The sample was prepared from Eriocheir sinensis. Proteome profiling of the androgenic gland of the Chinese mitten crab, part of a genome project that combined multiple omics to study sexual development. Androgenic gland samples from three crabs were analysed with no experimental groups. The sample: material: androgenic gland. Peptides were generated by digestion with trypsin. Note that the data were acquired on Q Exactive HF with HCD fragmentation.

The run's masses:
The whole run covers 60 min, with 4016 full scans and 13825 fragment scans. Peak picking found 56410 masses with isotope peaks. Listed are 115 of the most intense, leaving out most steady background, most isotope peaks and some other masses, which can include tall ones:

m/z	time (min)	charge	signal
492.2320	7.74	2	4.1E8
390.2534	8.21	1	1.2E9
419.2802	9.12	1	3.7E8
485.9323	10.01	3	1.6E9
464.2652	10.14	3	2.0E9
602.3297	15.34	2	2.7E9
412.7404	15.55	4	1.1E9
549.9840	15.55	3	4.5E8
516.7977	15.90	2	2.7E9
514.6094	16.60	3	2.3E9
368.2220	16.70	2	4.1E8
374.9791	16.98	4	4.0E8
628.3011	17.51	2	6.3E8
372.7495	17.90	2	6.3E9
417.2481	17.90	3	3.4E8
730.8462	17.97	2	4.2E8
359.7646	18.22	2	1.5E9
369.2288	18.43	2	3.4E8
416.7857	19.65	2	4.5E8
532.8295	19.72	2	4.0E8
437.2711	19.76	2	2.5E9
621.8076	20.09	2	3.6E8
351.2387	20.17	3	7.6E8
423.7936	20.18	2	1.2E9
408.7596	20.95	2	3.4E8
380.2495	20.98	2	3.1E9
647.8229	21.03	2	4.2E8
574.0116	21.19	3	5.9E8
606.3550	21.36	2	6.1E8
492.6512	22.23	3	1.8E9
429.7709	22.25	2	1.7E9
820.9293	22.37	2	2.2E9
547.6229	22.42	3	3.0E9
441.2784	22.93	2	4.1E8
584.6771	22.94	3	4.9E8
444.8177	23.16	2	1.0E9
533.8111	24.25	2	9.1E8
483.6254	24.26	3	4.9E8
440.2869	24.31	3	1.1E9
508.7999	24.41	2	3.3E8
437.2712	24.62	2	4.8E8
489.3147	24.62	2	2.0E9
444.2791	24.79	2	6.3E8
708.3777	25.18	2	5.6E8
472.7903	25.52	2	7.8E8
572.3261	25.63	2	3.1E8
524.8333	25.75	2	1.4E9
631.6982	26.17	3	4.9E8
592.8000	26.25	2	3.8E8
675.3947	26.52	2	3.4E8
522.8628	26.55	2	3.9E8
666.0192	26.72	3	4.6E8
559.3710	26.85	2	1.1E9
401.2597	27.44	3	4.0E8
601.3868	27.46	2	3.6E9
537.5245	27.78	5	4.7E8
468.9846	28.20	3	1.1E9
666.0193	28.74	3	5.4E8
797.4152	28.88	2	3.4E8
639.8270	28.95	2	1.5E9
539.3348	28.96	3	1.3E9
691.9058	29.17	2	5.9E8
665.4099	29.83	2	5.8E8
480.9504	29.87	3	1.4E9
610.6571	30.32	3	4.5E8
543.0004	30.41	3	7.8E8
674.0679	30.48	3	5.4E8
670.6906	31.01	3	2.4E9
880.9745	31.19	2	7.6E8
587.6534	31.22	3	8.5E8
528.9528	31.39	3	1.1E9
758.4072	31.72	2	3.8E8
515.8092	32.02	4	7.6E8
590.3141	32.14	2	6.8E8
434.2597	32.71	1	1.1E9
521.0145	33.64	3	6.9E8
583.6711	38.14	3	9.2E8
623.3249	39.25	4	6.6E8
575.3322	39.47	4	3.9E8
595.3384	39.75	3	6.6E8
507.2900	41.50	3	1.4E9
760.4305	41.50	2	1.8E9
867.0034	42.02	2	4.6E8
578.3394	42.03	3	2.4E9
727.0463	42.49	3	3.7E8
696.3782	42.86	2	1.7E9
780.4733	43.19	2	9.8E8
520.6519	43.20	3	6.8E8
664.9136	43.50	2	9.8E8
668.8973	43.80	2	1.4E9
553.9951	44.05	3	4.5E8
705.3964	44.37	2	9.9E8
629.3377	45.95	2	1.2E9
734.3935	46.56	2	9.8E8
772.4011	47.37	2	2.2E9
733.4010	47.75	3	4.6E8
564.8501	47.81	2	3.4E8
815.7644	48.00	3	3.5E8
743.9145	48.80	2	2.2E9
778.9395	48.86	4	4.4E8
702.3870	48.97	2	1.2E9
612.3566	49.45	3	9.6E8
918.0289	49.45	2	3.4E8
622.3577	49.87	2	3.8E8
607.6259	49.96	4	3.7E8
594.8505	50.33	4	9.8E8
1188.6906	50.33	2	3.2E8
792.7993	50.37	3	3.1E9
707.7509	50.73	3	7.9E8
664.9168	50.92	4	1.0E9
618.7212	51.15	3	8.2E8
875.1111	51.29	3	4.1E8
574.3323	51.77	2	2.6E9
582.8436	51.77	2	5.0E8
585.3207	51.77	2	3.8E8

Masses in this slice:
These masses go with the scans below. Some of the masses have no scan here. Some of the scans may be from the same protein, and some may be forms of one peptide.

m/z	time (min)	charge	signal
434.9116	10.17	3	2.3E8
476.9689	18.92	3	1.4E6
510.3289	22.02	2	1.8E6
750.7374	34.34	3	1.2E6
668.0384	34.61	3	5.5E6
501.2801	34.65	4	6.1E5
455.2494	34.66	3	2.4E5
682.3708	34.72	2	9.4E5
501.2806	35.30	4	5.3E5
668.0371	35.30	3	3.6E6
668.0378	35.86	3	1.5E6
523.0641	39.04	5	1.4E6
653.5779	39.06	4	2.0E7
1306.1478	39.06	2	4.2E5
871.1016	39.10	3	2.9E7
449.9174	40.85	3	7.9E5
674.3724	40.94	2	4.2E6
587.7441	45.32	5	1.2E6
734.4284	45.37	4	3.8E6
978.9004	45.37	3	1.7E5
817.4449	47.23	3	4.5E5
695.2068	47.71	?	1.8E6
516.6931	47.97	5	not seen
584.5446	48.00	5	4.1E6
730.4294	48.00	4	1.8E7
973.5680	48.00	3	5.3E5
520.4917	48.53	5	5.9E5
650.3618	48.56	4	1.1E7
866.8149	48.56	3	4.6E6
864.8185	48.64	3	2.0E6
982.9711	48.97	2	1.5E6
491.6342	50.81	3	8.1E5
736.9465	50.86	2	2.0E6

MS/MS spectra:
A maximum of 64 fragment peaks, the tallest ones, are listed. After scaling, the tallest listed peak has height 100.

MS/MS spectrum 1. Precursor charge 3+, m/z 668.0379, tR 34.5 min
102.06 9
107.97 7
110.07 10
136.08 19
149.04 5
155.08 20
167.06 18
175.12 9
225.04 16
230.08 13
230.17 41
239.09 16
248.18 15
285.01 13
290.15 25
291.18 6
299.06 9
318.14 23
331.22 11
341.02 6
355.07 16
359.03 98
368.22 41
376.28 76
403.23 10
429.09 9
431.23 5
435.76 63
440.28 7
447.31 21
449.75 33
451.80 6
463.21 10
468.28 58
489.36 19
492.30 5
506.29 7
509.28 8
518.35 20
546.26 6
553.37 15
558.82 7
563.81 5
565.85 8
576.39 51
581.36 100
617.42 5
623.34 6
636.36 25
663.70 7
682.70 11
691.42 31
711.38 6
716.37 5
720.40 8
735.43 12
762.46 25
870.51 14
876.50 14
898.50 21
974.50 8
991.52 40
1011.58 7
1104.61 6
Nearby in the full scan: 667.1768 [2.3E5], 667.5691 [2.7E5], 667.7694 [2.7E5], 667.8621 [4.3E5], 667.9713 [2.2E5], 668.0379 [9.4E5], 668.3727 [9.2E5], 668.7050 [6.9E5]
Suggested sequence: (tmt)-THLPGYIN(deam)NADSIK(tmt) (confidence 98%)
Matched peaks:
mz,ion
110.07,imm. H
136.08,imm. Y
155.08,internal PG
230.08,internal N(deam)N
230.17,intact tag
291.18,b3++
318.14,internal PGY
331.22,b1
368.22,b5++
376.28,y1
431.23,internal LPGY
440.28,a2
449.75,b6++
468.28,b2
489.36,y2
506.29,b7++
546.26,internal PGYIN(deam)
553.37,a3
563.81,b8++
576.39,y3
581.36,b3
691.42,y4
711.38,y11++
735.43,b5
762.46,y5
870.51,a6
876.50,y6
898.50,b6
974.50,y7-NH3
991.52,y7
1011.58,b7
1104.61,y8

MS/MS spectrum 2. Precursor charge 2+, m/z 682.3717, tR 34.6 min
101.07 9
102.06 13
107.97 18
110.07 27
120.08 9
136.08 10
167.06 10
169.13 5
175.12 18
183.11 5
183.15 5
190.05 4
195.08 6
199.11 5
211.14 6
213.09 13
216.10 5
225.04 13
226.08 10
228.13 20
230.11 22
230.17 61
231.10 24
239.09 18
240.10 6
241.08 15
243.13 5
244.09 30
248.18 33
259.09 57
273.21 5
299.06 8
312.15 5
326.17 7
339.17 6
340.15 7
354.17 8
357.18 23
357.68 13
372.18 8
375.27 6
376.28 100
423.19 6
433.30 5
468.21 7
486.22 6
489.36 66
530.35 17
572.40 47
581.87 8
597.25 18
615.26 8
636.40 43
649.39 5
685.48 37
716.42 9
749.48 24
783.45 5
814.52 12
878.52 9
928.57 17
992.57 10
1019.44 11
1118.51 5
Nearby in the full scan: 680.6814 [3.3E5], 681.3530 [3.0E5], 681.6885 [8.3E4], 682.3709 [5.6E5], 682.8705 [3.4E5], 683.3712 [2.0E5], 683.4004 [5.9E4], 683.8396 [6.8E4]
Suggested sequence: EEINELM(ox)IK(tmt) (confidence 99%)
Matched peaks:
mz,ion
102.06,a1
230.17,intact tag
231.10,a2
241.08,b2-H2O
259.09,b2
339.17,internal EIN-H2O
354.17,b3-H2O
357.18,internal EIN
372.18,b3
376.28,y1
468.21,b4-H2O
486.22,b4
489.36,y2
572.40,y3-CH4SO
597.25,b5-H2O
615.26,b5
636.40,y3
685.48,y4-CH4SO
749.48,y4
814.52,y5-CH4SO
878.52,y5
928.57,y6-CH4SO
992.57,y6

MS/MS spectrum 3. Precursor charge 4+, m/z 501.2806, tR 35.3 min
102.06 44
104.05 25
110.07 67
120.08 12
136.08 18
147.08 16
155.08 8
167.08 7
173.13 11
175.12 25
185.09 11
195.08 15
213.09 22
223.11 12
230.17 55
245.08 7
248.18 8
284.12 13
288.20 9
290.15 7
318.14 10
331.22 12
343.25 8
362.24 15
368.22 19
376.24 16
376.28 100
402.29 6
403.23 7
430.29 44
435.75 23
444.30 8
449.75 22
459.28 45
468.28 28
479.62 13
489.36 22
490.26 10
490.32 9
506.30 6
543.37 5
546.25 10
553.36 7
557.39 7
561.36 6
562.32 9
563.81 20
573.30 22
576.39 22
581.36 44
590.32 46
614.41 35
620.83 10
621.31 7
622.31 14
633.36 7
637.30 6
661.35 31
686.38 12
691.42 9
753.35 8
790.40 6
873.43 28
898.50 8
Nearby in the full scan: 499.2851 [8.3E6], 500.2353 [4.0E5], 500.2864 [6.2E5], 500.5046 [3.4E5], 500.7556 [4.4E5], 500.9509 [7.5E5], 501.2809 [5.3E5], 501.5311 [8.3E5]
The same neutral mass as scan 1, in a different charge state. Shared peaks include that scan's b6, b6++, b7++, b8++, y1, y2, y3 and y4.
Suggested sequence: (tmt)-THLPGYIN(deam)NADSIK(tmt) (confidence 85%) or (tmt)-THLPGYINN(deam)ADSIK(tmt) (confidence 10%)
Same sequence; the site is what is uncertain.
Matched peaks (first sequence):
mz,ion
110.07,imm. H
136.08,imm. Y
230.17,intact tag
318.14,internal PGY
331.22,b1
368.22,b5++
376.28,y1
449.75,b6++
468.28,b2
489.36,y2
506.30,b7++
546.25,internal PGYIN(deam)
553.36,a3
563.81,b8++
576.39,y3
581.36,b3
620.83,b9++
691.42,y4
898.50,b6

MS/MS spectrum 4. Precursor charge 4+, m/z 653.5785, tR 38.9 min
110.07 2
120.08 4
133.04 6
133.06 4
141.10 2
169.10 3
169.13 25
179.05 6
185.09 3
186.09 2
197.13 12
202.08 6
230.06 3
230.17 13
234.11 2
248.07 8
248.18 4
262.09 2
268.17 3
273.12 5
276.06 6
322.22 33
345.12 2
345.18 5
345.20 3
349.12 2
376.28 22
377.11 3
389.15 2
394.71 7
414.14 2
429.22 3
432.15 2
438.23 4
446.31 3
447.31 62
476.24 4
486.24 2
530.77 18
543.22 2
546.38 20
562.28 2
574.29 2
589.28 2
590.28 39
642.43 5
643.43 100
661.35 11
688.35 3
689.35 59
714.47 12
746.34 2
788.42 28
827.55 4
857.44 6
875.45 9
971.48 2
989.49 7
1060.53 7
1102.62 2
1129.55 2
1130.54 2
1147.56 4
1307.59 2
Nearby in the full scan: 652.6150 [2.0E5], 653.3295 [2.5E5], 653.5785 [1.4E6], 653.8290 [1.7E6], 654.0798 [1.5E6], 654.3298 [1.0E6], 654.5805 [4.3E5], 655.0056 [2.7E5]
Suggested sequence: (tmt)-DMNVVSNASC(cam)TTN(deam)C(cam)LAPVAK(tmt) (confidence 90%)
Matched peaks:
mz,ion
133.04,imm. C(cam)
141.10,internal AP-CO
169.10,internal AP
169.13,internal PV-CO
186.09,internal NA
197.13,internal PV
202.08,internal SN
230.06,internal SC(cam)-H2O
230.17,intact tag
248.07,internal SC(cam)
262.09,internal C(cam)T
268.17,internal APV
273.12,internal SNA
276.06,internal N(deam)C(cam)
322.22,y4++
345.20,b1
349.12,internal SC(cam)T
376.28,y1
377.11,internal TN(deam)C(cam)
389.15,internal N(deam)C(cam)L
447.31,y2
476.24,b2
546.38,y3
562.28,a3
590.28,b3
643.43,y4
661.35,a4
689.35,b4
714.47,y5
788.42,b5
827.55,y6
857.44,b6-H2O
875.45,b6
971.48,b7-H2O
989.49,b7
1060.53,b8
1102.62,y8
1129.55,b9-H2O
1130.54,b9-NH3
1147.56,b9
1307.59,b10

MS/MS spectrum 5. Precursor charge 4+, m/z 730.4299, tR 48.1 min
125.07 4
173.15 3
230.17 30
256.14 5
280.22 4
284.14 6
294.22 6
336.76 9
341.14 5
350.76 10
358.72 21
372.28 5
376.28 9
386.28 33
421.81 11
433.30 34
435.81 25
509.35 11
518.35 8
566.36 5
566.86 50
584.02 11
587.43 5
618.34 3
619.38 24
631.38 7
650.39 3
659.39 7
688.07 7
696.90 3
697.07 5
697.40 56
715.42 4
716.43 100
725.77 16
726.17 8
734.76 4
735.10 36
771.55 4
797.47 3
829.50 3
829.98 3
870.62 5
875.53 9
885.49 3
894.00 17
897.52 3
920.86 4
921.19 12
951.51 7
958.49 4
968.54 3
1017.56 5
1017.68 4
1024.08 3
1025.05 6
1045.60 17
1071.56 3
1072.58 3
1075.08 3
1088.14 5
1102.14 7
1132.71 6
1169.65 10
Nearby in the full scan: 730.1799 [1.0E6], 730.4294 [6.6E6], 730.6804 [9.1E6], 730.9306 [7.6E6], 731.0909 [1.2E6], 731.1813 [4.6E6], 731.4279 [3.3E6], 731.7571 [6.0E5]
Suggested sequence: (tmt)-K(tmt)IAVFN(deam)EMK(tmt)PENIPWGK(tmt) (confidence 99%)
Matched peaks:
mz,ion
230.17,intact tag
256.14,internal PW-CO
284.14,internal PW
294.22,b1++
341.14,internal PEN
350.76,b2++
358.72,y4++
376.28,y1
386.28,b3++
433.30,y2
435.81,b4++
509.35,b5++
566.86,b6++
584.02,b9+++
587.43,b1
619.38,y3
631.38,b7++
659.39,b11+++
696.90,b8++
697.40,b12+++
716.43,y4
726.17,precursor-NH3++++
735.10,b13+++
771.55,b3
829.50,y5
870.62,b4
875.53,b9++
885.49,y11-NH3++
894.00,y11++
951.51,y12++
1017.68,b5
1025.05,y13++
1045.60,b12++
1102.14,b13++
1132.71,b6
1169.65,y8

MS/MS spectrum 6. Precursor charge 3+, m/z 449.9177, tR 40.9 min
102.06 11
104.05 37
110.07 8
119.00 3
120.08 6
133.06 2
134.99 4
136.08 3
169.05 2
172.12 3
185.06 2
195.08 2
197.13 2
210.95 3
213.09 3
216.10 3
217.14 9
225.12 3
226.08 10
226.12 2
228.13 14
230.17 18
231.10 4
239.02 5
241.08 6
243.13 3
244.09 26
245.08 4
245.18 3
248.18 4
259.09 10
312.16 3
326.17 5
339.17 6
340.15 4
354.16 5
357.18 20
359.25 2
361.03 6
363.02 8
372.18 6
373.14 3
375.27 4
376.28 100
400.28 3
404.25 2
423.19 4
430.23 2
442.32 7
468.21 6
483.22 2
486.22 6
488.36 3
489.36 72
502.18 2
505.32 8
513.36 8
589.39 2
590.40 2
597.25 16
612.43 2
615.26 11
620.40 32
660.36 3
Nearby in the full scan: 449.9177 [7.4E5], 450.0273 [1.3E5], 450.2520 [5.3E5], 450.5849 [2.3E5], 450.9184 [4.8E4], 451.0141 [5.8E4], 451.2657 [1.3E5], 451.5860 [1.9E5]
Compared with scan 2, the neutral mass is about 16.00 Da lighter. Shared peaks include that scan's b2, b3, b4, b5, y1 and y2. Moved by the same mass: scan 2's y3 to 620.40.
Suggested sequence: EEINELMIK(tmt) (confidence 99%)
Matched peaks:
mz,ion
102.06,a1
104.05,imm. M
216.10,internal NE-CO
225.12,internal EI-H2O
226.08,internal NE-H2O
228.13,internal IN
230.17,intact tag
231.10,a2
241.08,b2-H2O
243.13,internal EI
244.09,internal NE
245.18,y2++
259.09,b2
339.17,internal EIN-H2O
354.16,b3-H2O
357.18,internal EIN
359.25,y1-NH3
372.18,b3
376.28,y1
468.21,b4-H2O
486.22,b4
489.36,y2
597.25,b5-H2O
615.26,b5
620.40,y3

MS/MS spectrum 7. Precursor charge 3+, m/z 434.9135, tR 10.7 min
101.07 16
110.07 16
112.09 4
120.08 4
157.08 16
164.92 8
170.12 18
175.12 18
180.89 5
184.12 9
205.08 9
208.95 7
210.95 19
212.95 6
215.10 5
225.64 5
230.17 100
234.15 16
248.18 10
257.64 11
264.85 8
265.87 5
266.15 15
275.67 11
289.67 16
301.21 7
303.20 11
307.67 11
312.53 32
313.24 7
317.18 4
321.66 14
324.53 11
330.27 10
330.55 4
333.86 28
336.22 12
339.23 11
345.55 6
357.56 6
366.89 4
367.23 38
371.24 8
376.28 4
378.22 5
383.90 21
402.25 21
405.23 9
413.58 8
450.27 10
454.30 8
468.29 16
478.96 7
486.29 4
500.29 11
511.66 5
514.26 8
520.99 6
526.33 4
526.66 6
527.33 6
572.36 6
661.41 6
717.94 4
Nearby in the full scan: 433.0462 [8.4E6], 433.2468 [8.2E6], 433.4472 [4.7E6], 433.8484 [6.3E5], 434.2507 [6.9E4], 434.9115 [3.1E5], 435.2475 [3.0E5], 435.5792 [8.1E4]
Suggested sequence: (tmt)-HM(ox)QK(tmt)VDA (confidence 35%) or anything else (confidence 65%)
Matched peaks:
mz,ion
101.07,imm. Q
110.07,imm. H
184.12,b1++
205.08,y2
230.17,intact tag
257.64,b2++
321.66,b3++
339.23,a1
367.23,b1
413.58,precursor-CH4SO+++
450.27,b2-CH4SO
500.29,b4++
514.26,b2
661.41,y4

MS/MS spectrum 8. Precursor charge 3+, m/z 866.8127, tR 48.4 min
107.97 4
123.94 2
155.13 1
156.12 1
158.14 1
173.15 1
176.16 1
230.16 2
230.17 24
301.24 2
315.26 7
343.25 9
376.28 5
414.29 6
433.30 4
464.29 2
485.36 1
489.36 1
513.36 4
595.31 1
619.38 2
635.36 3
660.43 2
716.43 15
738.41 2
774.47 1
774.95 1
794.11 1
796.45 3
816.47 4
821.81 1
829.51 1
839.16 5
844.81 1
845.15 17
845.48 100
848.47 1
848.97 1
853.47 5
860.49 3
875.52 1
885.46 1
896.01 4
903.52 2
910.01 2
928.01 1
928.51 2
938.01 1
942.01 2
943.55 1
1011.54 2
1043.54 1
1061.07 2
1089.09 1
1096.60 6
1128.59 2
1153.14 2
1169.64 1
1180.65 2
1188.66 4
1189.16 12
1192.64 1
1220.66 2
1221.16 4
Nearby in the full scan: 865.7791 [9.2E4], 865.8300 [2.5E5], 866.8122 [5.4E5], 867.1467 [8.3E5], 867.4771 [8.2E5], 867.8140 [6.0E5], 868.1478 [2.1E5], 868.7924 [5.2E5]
Relative to scan 5, this peptide measures about 320.27 Da lighter. Recurring here: scan 5's y1, y2, y3, y4 and y5. Shifted by that mass, divided by the ion's charge: that scan's b12++ to 885.46 (b11++ here), b13++ to 942.01 (b12++ here).
Suggested sequence: (tmt)-IAVFNEM(ox)K(tmt)PENIPWGK(tmt) with a sodium ion in place of a proton (+21.982 Da); the site is not settled (confidence 90%)
Matched peaks:
mz,ion
230.17,intact tag
315.26,a1
343.25,b1
376.28,y1
414.29,b2
433.30,y2
485.36,a3
513.36,b3
619.38,y3
660.43,b4
716.43,y4
774.47,b5
774.95,y9++
816.47,y10-CH4SO++
829.51,y5
845.48,precursor-CH4SO+++
848.47,y10++
848.97,y10++ iso1
875.52,a6
885.46,b11++
903.52,b6
942.01,b12++
943.55,y6
1011.54,y13-CH4SO++
1043.54,y13++
1096.60,y15-CH4SO++
1128.59,y15++

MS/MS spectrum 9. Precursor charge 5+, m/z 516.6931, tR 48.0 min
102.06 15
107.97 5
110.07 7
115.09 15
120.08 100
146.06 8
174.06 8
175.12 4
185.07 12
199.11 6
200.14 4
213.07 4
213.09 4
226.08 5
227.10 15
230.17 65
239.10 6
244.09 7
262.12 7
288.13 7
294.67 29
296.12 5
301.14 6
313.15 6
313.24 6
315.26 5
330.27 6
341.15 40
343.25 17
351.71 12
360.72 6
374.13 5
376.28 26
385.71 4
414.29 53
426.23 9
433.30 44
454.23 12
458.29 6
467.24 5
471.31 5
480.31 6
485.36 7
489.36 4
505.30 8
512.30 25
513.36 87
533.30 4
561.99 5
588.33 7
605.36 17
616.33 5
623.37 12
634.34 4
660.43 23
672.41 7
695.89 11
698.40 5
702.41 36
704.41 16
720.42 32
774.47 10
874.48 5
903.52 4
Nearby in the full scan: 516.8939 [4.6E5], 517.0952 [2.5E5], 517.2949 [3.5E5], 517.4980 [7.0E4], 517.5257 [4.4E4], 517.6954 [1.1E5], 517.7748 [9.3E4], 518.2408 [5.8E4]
Suggested sequence: (tmt)-IAVFNEM(ox)K(tmt)PEN(deam)IPWGK(tmt) as its M+2 isotope (confidence 75%) or (tmt)-IAVFNEM(ox)K(tmt)PENIPWGK(tmt) as its M+3 isotope (confidence 15%)
Either deamidation, or the instrument picked a heavier isotope.
Matched peaks (first sequence):
mz,ion
102.06,imm. E
120.08,imm. F
199.11,internal PE-CO
226.08,internal NE-H2O
227.10,internal PE
230.17,intact tag
244.09,internal NE
262.12,internal FN
315.26,a1
343.25,b1
376.28,y1
414.29,b2
433.30,y2
485.36,a3
505.30,internal M(ox)K(tmt)
513.36,b3
616.33,internal EM(ox)K(tmt)-H2O
634.34,internal EM(ox)K(tmt)
660.43,b4
695.89,b8-NH3++
704.41,b8++
774.47,b5
903.52,b6

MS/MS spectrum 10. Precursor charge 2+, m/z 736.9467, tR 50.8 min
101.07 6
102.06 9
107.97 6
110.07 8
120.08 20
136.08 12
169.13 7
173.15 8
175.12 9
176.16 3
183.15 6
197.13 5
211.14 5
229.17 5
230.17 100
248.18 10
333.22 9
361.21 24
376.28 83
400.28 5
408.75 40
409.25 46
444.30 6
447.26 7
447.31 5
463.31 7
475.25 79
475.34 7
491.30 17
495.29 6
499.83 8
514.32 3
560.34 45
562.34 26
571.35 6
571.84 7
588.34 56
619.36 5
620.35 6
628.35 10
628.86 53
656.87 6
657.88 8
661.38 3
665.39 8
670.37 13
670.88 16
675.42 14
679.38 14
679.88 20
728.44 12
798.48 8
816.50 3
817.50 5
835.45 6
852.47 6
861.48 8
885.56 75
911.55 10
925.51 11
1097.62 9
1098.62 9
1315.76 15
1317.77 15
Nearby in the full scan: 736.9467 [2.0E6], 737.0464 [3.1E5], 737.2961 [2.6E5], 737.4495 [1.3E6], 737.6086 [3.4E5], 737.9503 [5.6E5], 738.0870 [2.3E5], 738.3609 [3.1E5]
Suggested sequence: (tmt)-MNIPLLADK(tmt) (confidence 99%)
Matched peaks:
mz,ion
183.15,internal IP-CO
211.14,internal IP
230.17,intact tag
333.22,a1
361.21,b1
376.28,y1
447.26,a2
475.25,b2
491.30,y2
499.83,y7++
560.34,a3
562.34,y3
588.34,b3
675.42,y4
728.44,precursor-NH3++
798.48,b5
885.56,y6
911.55,b6
1097.62,b8
1098.62,b8 iso1

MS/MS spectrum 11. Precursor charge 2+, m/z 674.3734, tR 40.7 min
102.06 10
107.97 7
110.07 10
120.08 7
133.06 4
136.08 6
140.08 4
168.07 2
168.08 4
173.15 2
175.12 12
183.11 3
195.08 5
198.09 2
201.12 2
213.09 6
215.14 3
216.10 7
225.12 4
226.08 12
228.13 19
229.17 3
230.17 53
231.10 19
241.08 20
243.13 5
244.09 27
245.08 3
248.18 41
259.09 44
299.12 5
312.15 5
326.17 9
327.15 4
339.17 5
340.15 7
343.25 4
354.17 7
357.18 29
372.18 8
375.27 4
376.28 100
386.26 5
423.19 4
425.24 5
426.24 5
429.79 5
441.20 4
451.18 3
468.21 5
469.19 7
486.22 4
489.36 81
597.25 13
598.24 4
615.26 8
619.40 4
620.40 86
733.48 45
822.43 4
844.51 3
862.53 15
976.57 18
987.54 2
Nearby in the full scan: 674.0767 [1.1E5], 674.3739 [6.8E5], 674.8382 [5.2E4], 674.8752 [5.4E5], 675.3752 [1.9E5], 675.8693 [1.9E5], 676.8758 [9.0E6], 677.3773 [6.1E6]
Same neutral mass as scan 6, at another charge and at about the same time. Shared peaks include scan 6's b2, b3, b4, b5, y1, y2 and y3.
Suggested sequence: EEINELMIK(tmt) (confidence 99%)
Matched peaks:
mz,ion
102.06,a1
215.14,internal EI-CO
216.10,internal NE-CO
225.12,internal EI-H2O
226.08,internal NE-H2O
228.13,internal IN
230.17,intact tag
231.10,a2
241.08,b2-H2O
243.13,internal EI
244.09,internal NE
259.09,b2
339.17,internal EIN-H2O
354.17,b3-H2O
357.18,internal EIN
372.18,b3
376.28,y1
468.21,b4-H2O
469.19,b4-NH3
486.22,b4
489.36,y2
597.25,b5-H2O
615.26,b5
620.40,y3
733.48,y4
844.51,y5-H2O
862.53,y5
976.57,y6

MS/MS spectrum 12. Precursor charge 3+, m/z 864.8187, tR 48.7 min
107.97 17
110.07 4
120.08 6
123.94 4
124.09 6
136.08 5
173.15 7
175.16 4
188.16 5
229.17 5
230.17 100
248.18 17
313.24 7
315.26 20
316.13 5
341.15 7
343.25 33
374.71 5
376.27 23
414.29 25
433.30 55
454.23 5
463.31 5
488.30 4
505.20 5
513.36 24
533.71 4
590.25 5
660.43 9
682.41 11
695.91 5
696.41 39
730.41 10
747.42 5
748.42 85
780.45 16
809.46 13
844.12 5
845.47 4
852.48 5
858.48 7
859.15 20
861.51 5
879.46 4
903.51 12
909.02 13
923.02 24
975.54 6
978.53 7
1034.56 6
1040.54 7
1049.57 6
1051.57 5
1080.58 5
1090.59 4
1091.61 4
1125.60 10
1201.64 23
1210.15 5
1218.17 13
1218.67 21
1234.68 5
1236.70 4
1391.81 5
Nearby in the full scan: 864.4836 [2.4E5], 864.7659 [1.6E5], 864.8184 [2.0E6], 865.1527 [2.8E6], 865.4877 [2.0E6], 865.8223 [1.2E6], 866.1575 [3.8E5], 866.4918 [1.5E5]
Relative to scan 8, the neutral mass is about 5.98 Da lighter. Shared peaks include scan 8's b1, b2, b3, b4, b6, y1 and y2. Moved by the same mass, divided by the ion's charge: scan 8's y10++ to 845.47, y13++ to 1040.54, y15++ to 1125.60.
Suggested sequence: (tmt)-IAVFNEMK(tmt)PENIPW(diox)GK(tmt) (confidence 90%)
Matched peaks:
mz,ion
120.08,imm. F
230.17,intact tag
315.26,a1
316.13,internal PW(diox)
341.15,internal PEN
343.25,b1
374.71,y4++
376.27,y1
414.29,b2
433.30,y2
454.23,internal PENI
513.36,b3
660.43,b4
696.41,b8++
730.41,y4-H2O
748.42,y4
809.46,b10++
845.47,y10++
859.15,precursor-NH3+++
861.51,y5
903.51,b6
923.02,b12++
975.54,y6
1034.56,b7
1040.54,y13++
1080.58,b14++
1125.60,y15++
1201.64,y8
1391.81,b8

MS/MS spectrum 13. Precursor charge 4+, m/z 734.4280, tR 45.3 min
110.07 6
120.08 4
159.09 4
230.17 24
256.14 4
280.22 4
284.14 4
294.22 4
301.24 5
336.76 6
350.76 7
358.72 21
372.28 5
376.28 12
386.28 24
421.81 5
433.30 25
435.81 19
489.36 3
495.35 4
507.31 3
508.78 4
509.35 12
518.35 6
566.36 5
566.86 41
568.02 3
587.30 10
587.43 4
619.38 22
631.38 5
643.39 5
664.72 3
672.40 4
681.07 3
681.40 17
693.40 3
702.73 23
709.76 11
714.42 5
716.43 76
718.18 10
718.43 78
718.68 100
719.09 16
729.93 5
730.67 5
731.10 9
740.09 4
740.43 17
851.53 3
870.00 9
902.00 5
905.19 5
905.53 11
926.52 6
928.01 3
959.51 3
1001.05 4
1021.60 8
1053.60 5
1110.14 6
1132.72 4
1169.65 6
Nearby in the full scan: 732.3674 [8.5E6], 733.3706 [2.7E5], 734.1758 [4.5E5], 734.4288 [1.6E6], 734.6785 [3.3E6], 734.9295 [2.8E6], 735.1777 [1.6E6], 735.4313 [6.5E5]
Compared with scan 5, the neutral mass is about 15.99 Da heavier. Shared peaks include scan 5's b6++, b7++, y1, y2, y3, y4, y4++ and y8. Shifted by that mass, divided by the ion's charge: scan 5's b11+++ to 664.72, b12++ to 1053.60, b12+++ to 702.73, b13++ to 1110.14, b13+++ to 740.43.
Suggested sequence: (tmt)-K(tmt)IAVFN(deam)EM(ox)K(tmt)PENIPWGK(tmt) (confidence 99%)
Matched peaks:
mz,ion
120.08,imm. F
159.09,imm. W
230.17,intact tag
256.14,internal PW-CO
284.14,internal PW
294.22,b1++
350.76,b2++
358.72,y4++
376.28,y1
386.28,b3++
433.30,y2
435.81,b4++
509.35,b5++
566.86,b6++
587.43,b1
619.38,y3
631.38,b7++
664.72,b11+++
702.73,b12+++
716.43,y4
718.43,precursor-CH4SO++++
718.68,precursor-CH4SO++++ iso1
729.93,precursor-H2O++++
740.43,b13+++
870.00,y11-CH4SO++
902.00,y11++
926.52,y6-NH3
959.51,y12++
1053.60,b12++
1110.14,b13++
1132.72,b6
1169.65,y8

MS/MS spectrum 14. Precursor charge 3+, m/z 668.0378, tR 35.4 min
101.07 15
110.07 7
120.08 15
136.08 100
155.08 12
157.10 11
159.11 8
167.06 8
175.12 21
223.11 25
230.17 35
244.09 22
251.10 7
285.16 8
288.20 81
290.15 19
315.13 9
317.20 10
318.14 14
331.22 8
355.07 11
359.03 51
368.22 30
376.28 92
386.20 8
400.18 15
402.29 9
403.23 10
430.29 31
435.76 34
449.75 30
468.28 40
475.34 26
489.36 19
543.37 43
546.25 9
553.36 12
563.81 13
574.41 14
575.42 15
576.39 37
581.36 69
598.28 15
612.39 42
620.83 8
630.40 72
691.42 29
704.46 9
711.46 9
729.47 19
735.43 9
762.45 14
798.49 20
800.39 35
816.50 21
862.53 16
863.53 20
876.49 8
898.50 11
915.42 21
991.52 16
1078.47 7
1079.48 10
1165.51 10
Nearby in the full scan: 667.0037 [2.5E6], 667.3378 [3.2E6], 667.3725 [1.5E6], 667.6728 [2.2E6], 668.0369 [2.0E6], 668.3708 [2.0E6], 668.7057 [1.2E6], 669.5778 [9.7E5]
Same precursor as scan 1. Shared peaks include that scan's b8++, y1, y2, y3, y4, y5, y6 and y7.
Suggested sequence: (tmt)-THLPGYIN(deam)NADSIK(tmt) (confidence 98%)
Matched peaks:
mz,ion
110.07,imm. H
136.08,imm. Y
230.17,intact tag
318.14,internal PGY
331.22,b1
368.22,b5++
376.28,y1
449.75,b6++
468.28,b2
489.36,y2
546.25,internal PGYIN(deam)
553.36,a3
563.81,b8++
576.39,y3
581.36,b3
620.83,b9++
691.42,y4
735.43,b5
762.45,y5
876.49,y6
898.50,b6
991.52,y7

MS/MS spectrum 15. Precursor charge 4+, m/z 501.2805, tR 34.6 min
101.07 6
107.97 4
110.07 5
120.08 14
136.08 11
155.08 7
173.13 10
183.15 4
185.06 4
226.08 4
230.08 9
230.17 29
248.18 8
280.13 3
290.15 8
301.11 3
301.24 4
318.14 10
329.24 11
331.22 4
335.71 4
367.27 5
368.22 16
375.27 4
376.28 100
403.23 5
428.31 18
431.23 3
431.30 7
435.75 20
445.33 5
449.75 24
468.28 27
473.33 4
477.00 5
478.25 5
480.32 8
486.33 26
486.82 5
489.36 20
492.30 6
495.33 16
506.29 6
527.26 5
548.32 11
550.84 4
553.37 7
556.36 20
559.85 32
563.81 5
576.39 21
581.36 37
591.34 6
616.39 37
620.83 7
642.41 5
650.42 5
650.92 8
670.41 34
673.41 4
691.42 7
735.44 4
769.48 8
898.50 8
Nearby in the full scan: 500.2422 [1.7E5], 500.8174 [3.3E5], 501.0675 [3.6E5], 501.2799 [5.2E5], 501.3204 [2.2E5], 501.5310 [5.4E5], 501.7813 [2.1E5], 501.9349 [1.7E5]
The same precursor as scan 3. The peaks in common include that scan's b6++, b7++, b8++, b9++, y1, y2, y3 and y4.
Suggested sequence: (tmt)-THLPGYIN(deam)NADSIK(tmt) (confidence 85%) or (tmt)-THLPGYINN(deam)ADSIK(tmt) (confidence 10%)
Same sequence; the site is what is uncertain.
Matched peaks (first sequence):
mz,ion
110.07,imm. H
136.08,imm. Y
155.08,internal PG
230.08,internal N(deam)N
230.17,intact tag
301.11,internal N(deam)NA
318.14,internal PGY
331.22,b1
368.22,b5++
376.28,y1
431.23,internal LPGY
449.75,b6++
468.28,b2
489.36,y2
506.29,b7++
553.37,a3
563.81,b8++
576.39,y3
581.36,b3
620.83,b9++
673.41,y4-H2O
691.42,y4
735.44,b5
898.50,b6

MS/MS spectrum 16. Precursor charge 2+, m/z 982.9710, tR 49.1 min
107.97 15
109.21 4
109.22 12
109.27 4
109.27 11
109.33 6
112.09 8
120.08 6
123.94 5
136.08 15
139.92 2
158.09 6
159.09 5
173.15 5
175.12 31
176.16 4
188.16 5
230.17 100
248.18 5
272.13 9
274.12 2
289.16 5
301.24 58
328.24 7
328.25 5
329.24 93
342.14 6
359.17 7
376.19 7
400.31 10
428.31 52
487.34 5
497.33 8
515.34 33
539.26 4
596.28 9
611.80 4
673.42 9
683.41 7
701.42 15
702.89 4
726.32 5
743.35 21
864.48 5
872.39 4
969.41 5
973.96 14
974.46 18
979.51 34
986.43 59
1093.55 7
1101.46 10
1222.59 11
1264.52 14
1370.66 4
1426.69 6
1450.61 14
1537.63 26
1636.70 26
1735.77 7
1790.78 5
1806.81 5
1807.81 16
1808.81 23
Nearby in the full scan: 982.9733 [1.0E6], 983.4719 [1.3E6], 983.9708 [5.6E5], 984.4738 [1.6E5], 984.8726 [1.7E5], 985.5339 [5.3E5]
Suggested sequence: (tmt)-VVSWYDNEFGYSNR (confidence 99%)
Matched peaks:
mz,ion
112.09,imm. R-NH3
120.08,imm. F
136.08,imm. Y
158.09,y1-NH3
159.09,imm. W
175.12,y1
230.17,intact tag
272.13,y2-NH3
274.12,internal SW
289.16,y2
301.24,a1
329.24,b1
359.17,y3-NH3
376.19,y3
400.31,a2
428.31,b2
487.34,a3
497.33,b3-H2O
515.34,b3
539.26,y4
596.28,y5
673.42,a4
683.41,b4-H2O
701.42,b4
726.32,y6-NH3
743.35,y6
864.48,b5
872.39,y7
969.41,y8-NH3
973.96,precursor-H2O++
974.46,precursor-NH3++
979.51,b6
986.43,y8
1093.55,b7
1101.46,y9
1222.59,b8
1264.52,y10
1426.69,b10
1450.61,y11
1537.63,y12
1636.70,y13

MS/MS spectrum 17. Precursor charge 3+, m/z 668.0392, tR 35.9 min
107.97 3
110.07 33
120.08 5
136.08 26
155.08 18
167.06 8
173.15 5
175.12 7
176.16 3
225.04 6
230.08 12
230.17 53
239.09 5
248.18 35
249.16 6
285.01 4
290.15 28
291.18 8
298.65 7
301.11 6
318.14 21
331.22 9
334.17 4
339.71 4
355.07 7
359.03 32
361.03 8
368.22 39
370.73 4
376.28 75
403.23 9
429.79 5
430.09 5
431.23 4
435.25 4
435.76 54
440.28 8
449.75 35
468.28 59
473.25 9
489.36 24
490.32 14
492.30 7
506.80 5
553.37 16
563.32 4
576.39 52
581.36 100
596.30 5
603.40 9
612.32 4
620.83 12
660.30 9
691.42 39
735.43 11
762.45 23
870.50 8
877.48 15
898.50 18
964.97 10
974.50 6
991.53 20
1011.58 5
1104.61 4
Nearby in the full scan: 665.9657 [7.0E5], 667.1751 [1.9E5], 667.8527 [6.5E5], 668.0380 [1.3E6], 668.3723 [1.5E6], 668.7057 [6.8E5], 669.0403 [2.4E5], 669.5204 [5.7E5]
The same neutral mass as scan 3, at another charge. A modification may sit on another residue here, which would move the fragments between the two sites. The peaks in common include scan 3's b5++, b6, b6++, b9++, y1, y2, y3 and y4.
Suggested sequence: (tmt)-THLPGYINN(deam)ADSIK(tmt) (confidence 99%)
Matched peaks:
mz,ion
110.07,imm. H
136.08,imm. Y
155.08,internal PG
230.08,internal NN(deam)
230.17,intact tag
291.18,b3++
301.11,internal NN(deam)A
318.14,internal PGY
331.22,b1
339.71,b4++
368.22,b5++
376.28,y1
431.23,internal LPGY
440.28,a2
449.75,b6++
468.28,b2
489.36,y2
553.37,a3
563.32,b8++
576.39,y3
581.36,b3
612.32,b9-NH3++
620.83,b9++
660.30,internal PGYINN(deam)
691.42,y4
735.43,b5
762.45,y5
870.50,a6
877.48,y6
898.50,b6
974.50,y7-NH3
991.53,y7
1011.58,b7
1104.61,y8

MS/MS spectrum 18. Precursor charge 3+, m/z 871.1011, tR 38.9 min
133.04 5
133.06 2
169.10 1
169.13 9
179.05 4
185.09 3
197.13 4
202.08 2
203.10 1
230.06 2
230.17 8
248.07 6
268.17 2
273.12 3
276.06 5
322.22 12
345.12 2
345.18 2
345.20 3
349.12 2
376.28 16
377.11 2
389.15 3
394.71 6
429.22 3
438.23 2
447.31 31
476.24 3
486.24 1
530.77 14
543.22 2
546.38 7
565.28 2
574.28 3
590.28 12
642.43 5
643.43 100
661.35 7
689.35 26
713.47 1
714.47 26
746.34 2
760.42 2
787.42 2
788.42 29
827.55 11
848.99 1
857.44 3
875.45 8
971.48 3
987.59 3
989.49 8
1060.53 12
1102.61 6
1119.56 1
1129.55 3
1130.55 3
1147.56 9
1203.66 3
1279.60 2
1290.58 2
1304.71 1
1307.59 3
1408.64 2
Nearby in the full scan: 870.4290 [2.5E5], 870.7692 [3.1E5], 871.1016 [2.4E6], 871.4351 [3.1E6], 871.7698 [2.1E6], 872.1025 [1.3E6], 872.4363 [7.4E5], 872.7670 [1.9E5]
The same neutral mass as scan 4, at another charge and at about the same time. Shared peaks include scan 4's y1, y2, y3, y4, y4++, y5, y6 and y8.
Suggested sequence: (tmt)-DMNVVSNASC(cam)TTN(deam)C(cam)LAPVAK(tmt) (confidence 99%)
Matched peaks:
mz,ion
133.04,imm. C(cam)
169.10,internal AP
169.13,internal PV-CO
185.09,internal TT-H2O
197.13,internal PV
202.08,internal SN
203.10,internal TT
230.06,internal SC(cam)-H2O
230.17,intact tag
248.07,internal SC(cam)
268.17,internal APV
273.12,internal SNA
276.06,internal N(deam)C(cam)
322.22,y4++
345.20,b1
349.12,internal SC(cam)T
376.28,y1
377.11,internal TN(deam)C(cam)
389.15,internal N(deam)C(cam)L
447.31,y2
476.24,b2
546.38,y3
590.28,b3
643.43,y4
661.35,a4
689.35,b4
714.47,y5
760.42,a5
788.42,b5
827.55,y6
857.44,b6-H2O
875.45,b6
971.48,b7-H2O
987.59,y7
989.49,b7
1060.53,b8
1102.61,y8
1119.56,a9
1129.55,b9-H2O
1130.55,b9-H2O iso1
1147.56,b9
1203.66,y9
1279.60,a10
1304.71,y10
1307.59,b10
1408.64,b11

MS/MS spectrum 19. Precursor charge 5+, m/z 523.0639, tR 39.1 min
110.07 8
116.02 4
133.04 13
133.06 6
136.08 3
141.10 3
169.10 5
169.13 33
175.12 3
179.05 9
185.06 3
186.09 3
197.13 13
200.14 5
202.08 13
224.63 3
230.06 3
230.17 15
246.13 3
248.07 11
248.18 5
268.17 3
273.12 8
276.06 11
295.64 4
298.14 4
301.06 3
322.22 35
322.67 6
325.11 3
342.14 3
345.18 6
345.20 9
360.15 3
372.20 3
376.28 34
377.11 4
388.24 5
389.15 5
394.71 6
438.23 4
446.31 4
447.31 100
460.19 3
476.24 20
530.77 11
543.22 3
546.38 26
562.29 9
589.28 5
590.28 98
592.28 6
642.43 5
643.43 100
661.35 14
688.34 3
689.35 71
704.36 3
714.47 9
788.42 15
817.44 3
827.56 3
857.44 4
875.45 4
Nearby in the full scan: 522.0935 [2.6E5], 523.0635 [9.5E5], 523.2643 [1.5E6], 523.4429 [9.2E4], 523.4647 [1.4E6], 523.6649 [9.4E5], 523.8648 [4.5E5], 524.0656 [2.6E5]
The same neutral mass as scan 18, in a different charge state and at about the same time. Shared peaks include that scan's b6, y1, y2, y3, y4, y4++, y5 and y6.
Suggested sequence: (tmt)-DMNVVSNASC(cam)TTN(deam)C(cam)LAPVAK(tmt) (confidence 80%) or (tmt)-DMNVVSN(deam)ASC(cam)TTNC(cam)LAPVAK(tmt) (confidence 10%) or anything else (confidence 10%)
Matched peaks (first sequence):
mz,ion
133.04,imm. C(cam)
141.10,internal AP-CO
169.10,internal AP
169.13,internal PV-CO
186.09,internal NA
197.13,internal PV
202.08,internal SN
230.06,internal SC(cam)-H2O
230.17,intact tag
248.07,internal SC(cam)
268.17,internal APV
273.12,internal SNA
276.06,internal N(deam)C(cam)
322.22,y4++
345.20,b1
360.15,internal SNAS
376.28,y1
377.11,internal TN(deam)C(cam)
389.15,internal N(deam)C(cam)L
447.31,y2
460.19,internal N(deam)C(cam)LA
476.24,b2
546.38,y3
562.29,a3
590.28,b3
643.43,y4
661.35,a4
689.35,b4
714.47,y5
788.42,b5
827.56,y6
857.44,b6-H2O
875.45,b6

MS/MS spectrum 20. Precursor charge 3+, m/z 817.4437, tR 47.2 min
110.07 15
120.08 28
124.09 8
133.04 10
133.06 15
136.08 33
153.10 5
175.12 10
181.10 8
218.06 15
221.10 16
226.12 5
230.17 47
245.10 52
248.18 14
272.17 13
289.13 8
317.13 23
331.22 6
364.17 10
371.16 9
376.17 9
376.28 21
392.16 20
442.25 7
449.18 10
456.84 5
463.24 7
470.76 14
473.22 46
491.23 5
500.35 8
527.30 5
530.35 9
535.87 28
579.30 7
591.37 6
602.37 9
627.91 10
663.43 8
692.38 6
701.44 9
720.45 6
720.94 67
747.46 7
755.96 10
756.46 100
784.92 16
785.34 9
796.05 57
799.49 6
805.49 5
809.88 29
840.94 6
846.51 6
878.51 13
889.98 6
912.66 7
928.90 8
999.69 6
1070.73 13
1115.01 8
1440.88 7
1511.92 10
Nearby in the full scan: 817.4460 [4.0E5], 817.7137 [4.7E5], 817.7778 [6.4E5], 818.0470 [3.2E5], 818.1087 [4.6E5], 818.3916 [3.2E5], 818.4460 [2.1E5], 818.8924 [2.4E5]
Suggested sequence: (tmt)-K(tmt)VIISAPSADAPM(ox)FVC(cam)GVN (confidence 98%)
Matched peaks:
mz,ion
120.08,imm. F
133.04,imm. C(cam)
133.06,y1
230.17,intact tag
317.13,internal VC(cam)G
371.16,internal PSAD
392.16,internal PM(ox)F
449.18,y4
456.84,b4++
491.23,internal PM(ox)FV
500.35,b5++
535.87,b6++
627.91,b8++
663.43,b9++
720.94,b10++
747.46,b11-H2O++
756.46,b11++
878.51,b13++
912.66,b4
999.69,b5
1070.73,b6
1440.88,b10
1511.92,b11

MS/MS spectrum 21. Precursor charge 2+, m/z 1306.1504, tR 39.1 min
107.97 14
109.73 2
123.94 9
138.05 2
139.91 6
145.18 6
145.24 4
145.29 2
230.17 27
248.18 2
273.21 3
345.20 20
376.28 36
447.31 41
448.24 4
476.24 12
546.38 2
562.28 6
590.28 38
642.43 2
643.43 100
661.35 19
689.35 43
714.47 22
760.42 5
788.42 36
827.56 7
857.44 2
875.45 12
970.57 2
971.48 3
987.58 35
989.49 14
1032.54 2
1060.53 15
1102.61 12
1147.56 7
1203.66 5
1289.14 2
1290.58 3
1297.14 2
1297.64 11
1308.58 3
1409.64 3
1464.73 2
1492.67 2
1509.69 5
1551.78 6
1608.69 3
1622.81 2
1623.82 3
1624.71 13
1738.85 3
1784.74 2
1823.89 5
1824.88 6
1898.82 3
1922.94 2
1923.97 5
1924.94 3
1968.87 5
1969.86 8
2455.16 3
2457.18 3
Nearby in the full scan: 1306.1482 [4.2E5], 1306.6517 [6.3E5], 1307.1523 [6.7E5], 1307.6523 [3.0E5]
Same neutral mass as scan 4, in a different charge state and at about the same time. The peaks in common include that scan's b9, y1, y2, y3, y4, y5, y6 and y8.
Suggested sequence: (tmt)-DMNVVSNASC(cam)TTN(deam)C(cam)LAPVAK(tmt) (confidence 99%)
Matched peaks:
mz,ion
230.17,intact tag
345.20,b1
376.28,y1
447.31,y2
448.24,a2
476.24,b2
546.38,y3
562.28,a3
590.28,b3
643.43,y4
661.35,a4
689.35,b4
714.47,y5
760.42,a5
788.42,b5
827.56,y6
857.44,b6-H2O
875.45,b6
970.57,y7-NH3
971.48,b7-H2O
987.58,y7
989.49,b7
1032.54,a8
1060.53,b8
1102.61,y8
1147.56,b9
1203.66,y9
1290.58,b10-NH3
1297.14,precursor-H2O++
1297.64,precursor-NH3++
1464.73,y11
1492.67,b12-NH3
1509.69,b12
1551.78,y12
1622.81,y13
1623.82,y13 iso1
1624.71,b13
1784.74,b14
1823.89,y15
1824.88,y15 iso1
1922.94,y16
1968.87,b16
1969.86,b16 iso1

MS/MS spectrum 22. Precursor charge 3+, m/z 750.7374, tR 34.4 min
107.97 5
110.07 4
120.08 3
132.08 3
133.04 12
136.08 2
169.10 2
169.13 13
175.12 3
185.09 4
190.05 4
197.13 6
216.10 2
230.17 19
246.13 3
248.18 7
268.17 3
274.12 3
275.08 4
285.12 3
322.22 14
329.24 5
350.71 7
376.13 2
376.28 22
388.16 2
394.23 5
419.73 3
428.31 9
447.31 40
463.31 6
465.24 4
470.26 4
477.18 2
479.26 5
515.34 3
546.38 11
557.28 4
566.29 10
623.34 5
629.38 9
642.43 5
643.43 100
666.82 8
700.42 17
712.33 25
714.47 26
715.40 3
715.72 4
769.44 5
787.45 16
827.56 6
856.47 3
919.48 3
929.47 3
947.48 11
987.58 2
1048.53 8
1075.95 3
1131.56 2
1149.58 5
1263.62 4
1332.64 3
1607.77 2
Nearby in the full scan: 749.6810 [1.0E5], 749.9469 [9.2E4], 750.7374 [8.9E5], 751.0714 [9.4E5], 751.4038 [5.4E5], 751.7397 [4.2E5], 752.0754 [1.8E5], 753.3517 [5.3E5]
Relative to scan 18, this peptide measures about 361.09 Da lighter. The peaks in common include that scan's y1, y2, y3, y4, y4++, y5, y6 and y7.
Suggested sequence: (tmt)-VVSNASC(cam)TTNC(cam)LAPVAK(tmt) (confidence 99%)
Matched peaks:
mz,ion
133.04,imm. C(cam)
169.10,internal AP
169.13,internal PV-CO
197.13,internal PV
216.10,internal TN
230.17,intact tag
246.13,internal C(cam)L-CO
268.17,internal APV
274.12,internal C(cam)L
275.08,internal NC(cam)
322.22,y4++
329.24,b1
376.13,internal TNC(cam)
376.28,y1
388.16,internal NC(cam)L
428.31,b2
447.31,y2
477.18,internal C(cam)TTN
515.34,b3
546.38,y3
629.38,b4
643.43,y4
700.42,b5
714.47,y5
769.44,b6-H2O
787.45,b6
827.56,y6
919.48,a7
929.47,b7-H2O
947.48,b7
987.58,y7
1048.53,b8
1131.56,b9-H2O
1149.58,b9
1263.62,b10
1607.77,b13

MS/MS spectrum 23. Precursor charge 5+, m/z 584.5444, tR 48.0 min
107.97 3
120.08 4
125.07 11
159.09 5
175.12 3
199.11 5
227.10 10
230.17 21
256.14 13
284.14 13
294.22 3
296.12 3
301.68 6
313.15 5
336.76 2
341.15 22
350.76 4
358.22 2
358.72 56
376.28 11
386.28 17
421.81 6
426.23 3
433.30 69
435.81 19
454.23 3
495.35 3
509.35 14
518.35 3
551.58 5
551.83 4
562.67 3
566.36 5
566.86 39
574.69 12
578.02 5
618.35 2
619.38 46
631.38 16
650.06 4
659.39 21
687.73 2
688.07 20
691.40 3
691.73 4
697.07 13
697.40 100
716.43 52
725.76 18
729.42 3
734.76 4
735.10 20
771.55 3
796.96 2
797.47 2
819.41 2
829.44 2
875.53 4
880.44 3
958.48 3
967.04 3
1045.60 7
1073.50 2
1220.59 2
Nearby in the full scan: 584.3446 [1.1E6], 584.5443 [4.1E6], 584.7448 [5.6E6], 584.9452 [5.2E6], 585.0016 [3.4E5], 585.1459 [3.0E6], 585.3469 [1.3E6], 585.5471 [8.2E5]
Same neutral mass as scan 5, in a different charge state and at about the same time. Shared peaks include scan 5's b12++, b12+++, b13+++, y1, y2, y3, y4 and y4++.
Suggested sequence: (tmt)-K(tmt)IAVFN(deam)EMK(tmt)PENIPWGK(tmt) (confidence 99%)
Matched peaks:
mz,ion
120.08,imm. F
159.09,imm. W
199.11,internal PE-CO
227.10,internal PE
230.17,intact tag
256.14,internal PW-CO
284.14,internal PW
294.22,b1++
301.68,y3-NH3++
341.15,internal PEN
350.76,b2++
358.72,y4++
376.28,y1
386.28,b3++
433.30,y2
435.81,b4++
454.23,internal PENI
509.35,b5++
566.86,b6++
618.35,internal EMK(tmt)
619.38,y3
631.38,b7++
659.39,b11+++
697.40,b12+++
716.43,y4
735.10,b13+++
771.55,b3
875.53,b9++
1045.60,b12++

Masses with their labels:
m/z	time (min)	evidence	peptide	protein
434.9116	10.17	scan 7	(tmt)-HM(ox)QK(tmt)VDA (only a guess)	Glyceraldehyde-3-phosphate dehydrogenase (D7RF64), if the peptide is right
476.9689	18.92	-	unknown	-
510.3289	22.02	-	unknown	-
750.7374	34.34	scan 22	(tmt)-VVSNASC(cam)TTNC(cam)LAPVAK(tmt)	Glyceraldehyde-3-phosphate dehydrogenase (D7RF64)
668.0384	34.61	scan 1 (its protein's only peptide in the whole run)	(tmt)-THLPGYIN(deam)NADSIK(tmt)	Prx5 (rests on one peptide)
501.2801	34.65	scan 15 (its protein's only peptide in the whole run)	(tmt)-THLPGYIN(deam)NADSIK(tmt) (site uncertain)	Prx5 (rests on one peptide)
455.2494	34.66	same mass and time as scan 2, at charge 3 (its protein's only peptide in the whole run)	EEINELM(ox)IK(tmt)	Selenom (rests on one peptide)
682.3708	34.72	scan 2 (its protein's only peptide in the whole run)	EEINELM(ox)IK(tmt)	Selenom (rests on one peptide)
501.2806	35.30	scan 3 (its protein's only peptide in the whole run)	(tmt)-THLPGYIN(deam)NADSIK(tmt) (site uncertain)	Prx5 (rests on one peptide)
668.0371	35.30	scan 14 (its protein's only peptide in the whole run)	(tmt)-THLPGYIN(deam)NADSIK(tmt)	Prx5 (rests on one peptide)
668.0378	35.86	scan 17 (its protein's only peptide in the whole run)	(tmt)-THLPGYINN(deam)ADSIK(tmt)	Prx5 (rests on one peptide)
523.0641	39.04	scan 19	(tmt)-DMNVVSNASC(cam)TTN(deam)C(cam)LAPVAK(tmt) (uncertain)	Glyceraldehyde-3-phosphate dehydrogenase (D7RF64)
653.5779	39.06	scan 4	(tmt)-DMNVVSNASC(cam)TTN(deam)C(cam)LAPVAK(tmt)	Glyceraldehyde-3-phosphate dehydrogenase (D7RF64)
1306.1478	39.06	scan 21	(tmt)-DMNVVSNASC(cam)TTN(deam)C(cam)LAPVAK(tmt)	Glyceraldehyde-3-phosphate dehydrogenase (D7RF64)
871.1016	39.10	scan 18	(tmt)-DMNVVSNASC(cam)TTN(deam)C(cam)LAPVAK(tmt)	Glyceraldehyde-3-phosphate dehydrogenase (D7RF64)
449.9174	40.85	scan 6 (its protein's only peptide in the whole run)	EEINELMIK(tmt)	Selenom (rests on one peptide)
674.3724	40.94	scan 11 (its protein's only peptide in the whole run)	EEINELMIK(tmt)	Selenom (rests on one peptide)
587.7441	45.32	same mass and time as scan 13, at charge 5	(tmt)-K(tmt)IAVFN(deam)EM(ox)K(tmt)PENIPWGK(tmt)	Glyceraldehyde-3-phosphate dehydrogenase (D7RF64)
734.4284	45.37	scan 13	(tmt)-K(tmt)IAVFN(deam)EM(ox)K(tmt)PENIPWGK(tmt)	Glyceraldehyde-3-phosphate dehydrogenase (D7RF64)
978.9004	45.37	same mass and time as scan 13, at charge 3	(tmt)-K(tmt)IAVFN(deam)EM(ox)K(tmt)PENIPWGK(tmt)	Glyceraldehyde-3-phosphate dehydrogenase (D7RF64)
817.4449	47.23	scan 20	(tmt)-K(tmt)VIISAPSADAPM(ox)FVC(cam)GVN	Glyceraldehyde-3-phosphate dehydrogenase (D7RF64)
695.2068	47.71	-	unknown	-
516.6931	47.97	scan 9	(tmt)-IAVFNEM(ox)K(tmt)PEN(deam)IPWGK(tmt) as its M+2 isotope (uncertain)	Glyceraldehyde-3-phosphate dehydrogenase (D7RF64)
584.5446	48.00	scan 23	(tmt)-K(tmt)IAVFN(deam)EMK(tmt)PENIPWGK(tmt)	Glyceraldehyde-3-phosphate dehydrogenase (D7RF64)
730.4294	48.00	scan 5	(tmt)-K(tmt)IAVFN(deam)EMK(tmt)PENIPWGK(tmt)	Glyceraldehyde-3-phosphate dehydrogenase (D7RF64)
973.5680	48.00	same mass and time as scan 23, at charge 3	(tmt)-K(tmt)IAVFN(deam)EMK(tmt)PENIPWGK(tmt)	Glyceraldehyde-3-phosphate dehydrogenase (D7RF64)
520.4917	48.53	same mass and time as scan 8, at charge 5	(tmt)-IAVFNEM(ox)K(tmt)PENIPWGK(tmt) + a sodium ion in place of a proton (+21.982 Da) (site open)	Glyceraldehyde-3-phosphate dehydrogenase (D7RF64)
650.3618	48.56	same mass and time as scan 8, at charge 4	(tmt)-IAVFNEM(ox)K(tmt)PENIPWGK(tmt) with a sodium ion in place of a proton (+21.982 Da) (unlocalised)	Glyceraldehyde-3-phosphate dehydrogenase (D7RF64)
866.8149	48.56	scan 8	(tmt)-IAVFNEM(ox)K(tmt)PENIPWGK(tmt) with a sodium ion in place of a proton (+21.982 Da); the site is not settled	Glyceraldehyde-3-phosphate dehydrogenase (D7RF64)
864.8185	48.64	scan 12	(tmt)-IAVFNEMK(tmt)PENIPW(diox)GK(tmt)	Glyceraldehyde-3-phosphate dehydrogenase (D7RF64)
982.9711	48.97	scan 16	(tmt)-VVSWYDNEFGYSNR	Glyceraldehyde-3-phosphate dehydrogenase (D7RF64)
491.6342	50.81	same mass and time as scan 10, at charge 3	(tmt)-MNIPLLADK(tmt)	Prx
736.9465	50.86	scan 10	(tmt)-MNIPLLADK(tmt)	Prx

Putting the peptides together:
- Scans 4, 5, 8, 9, 12, 13, 16, 18, 19, 20, 21, 22 and 23: 6 peptides of Glyceraldehyde-3-phosphate dehydrogenase (D7RF64, Eriocheir sinensis). These scans cover residues 70-86, 115-133, 140-159 and 307-320 of its 333 residues. Scan 7 may belong here too.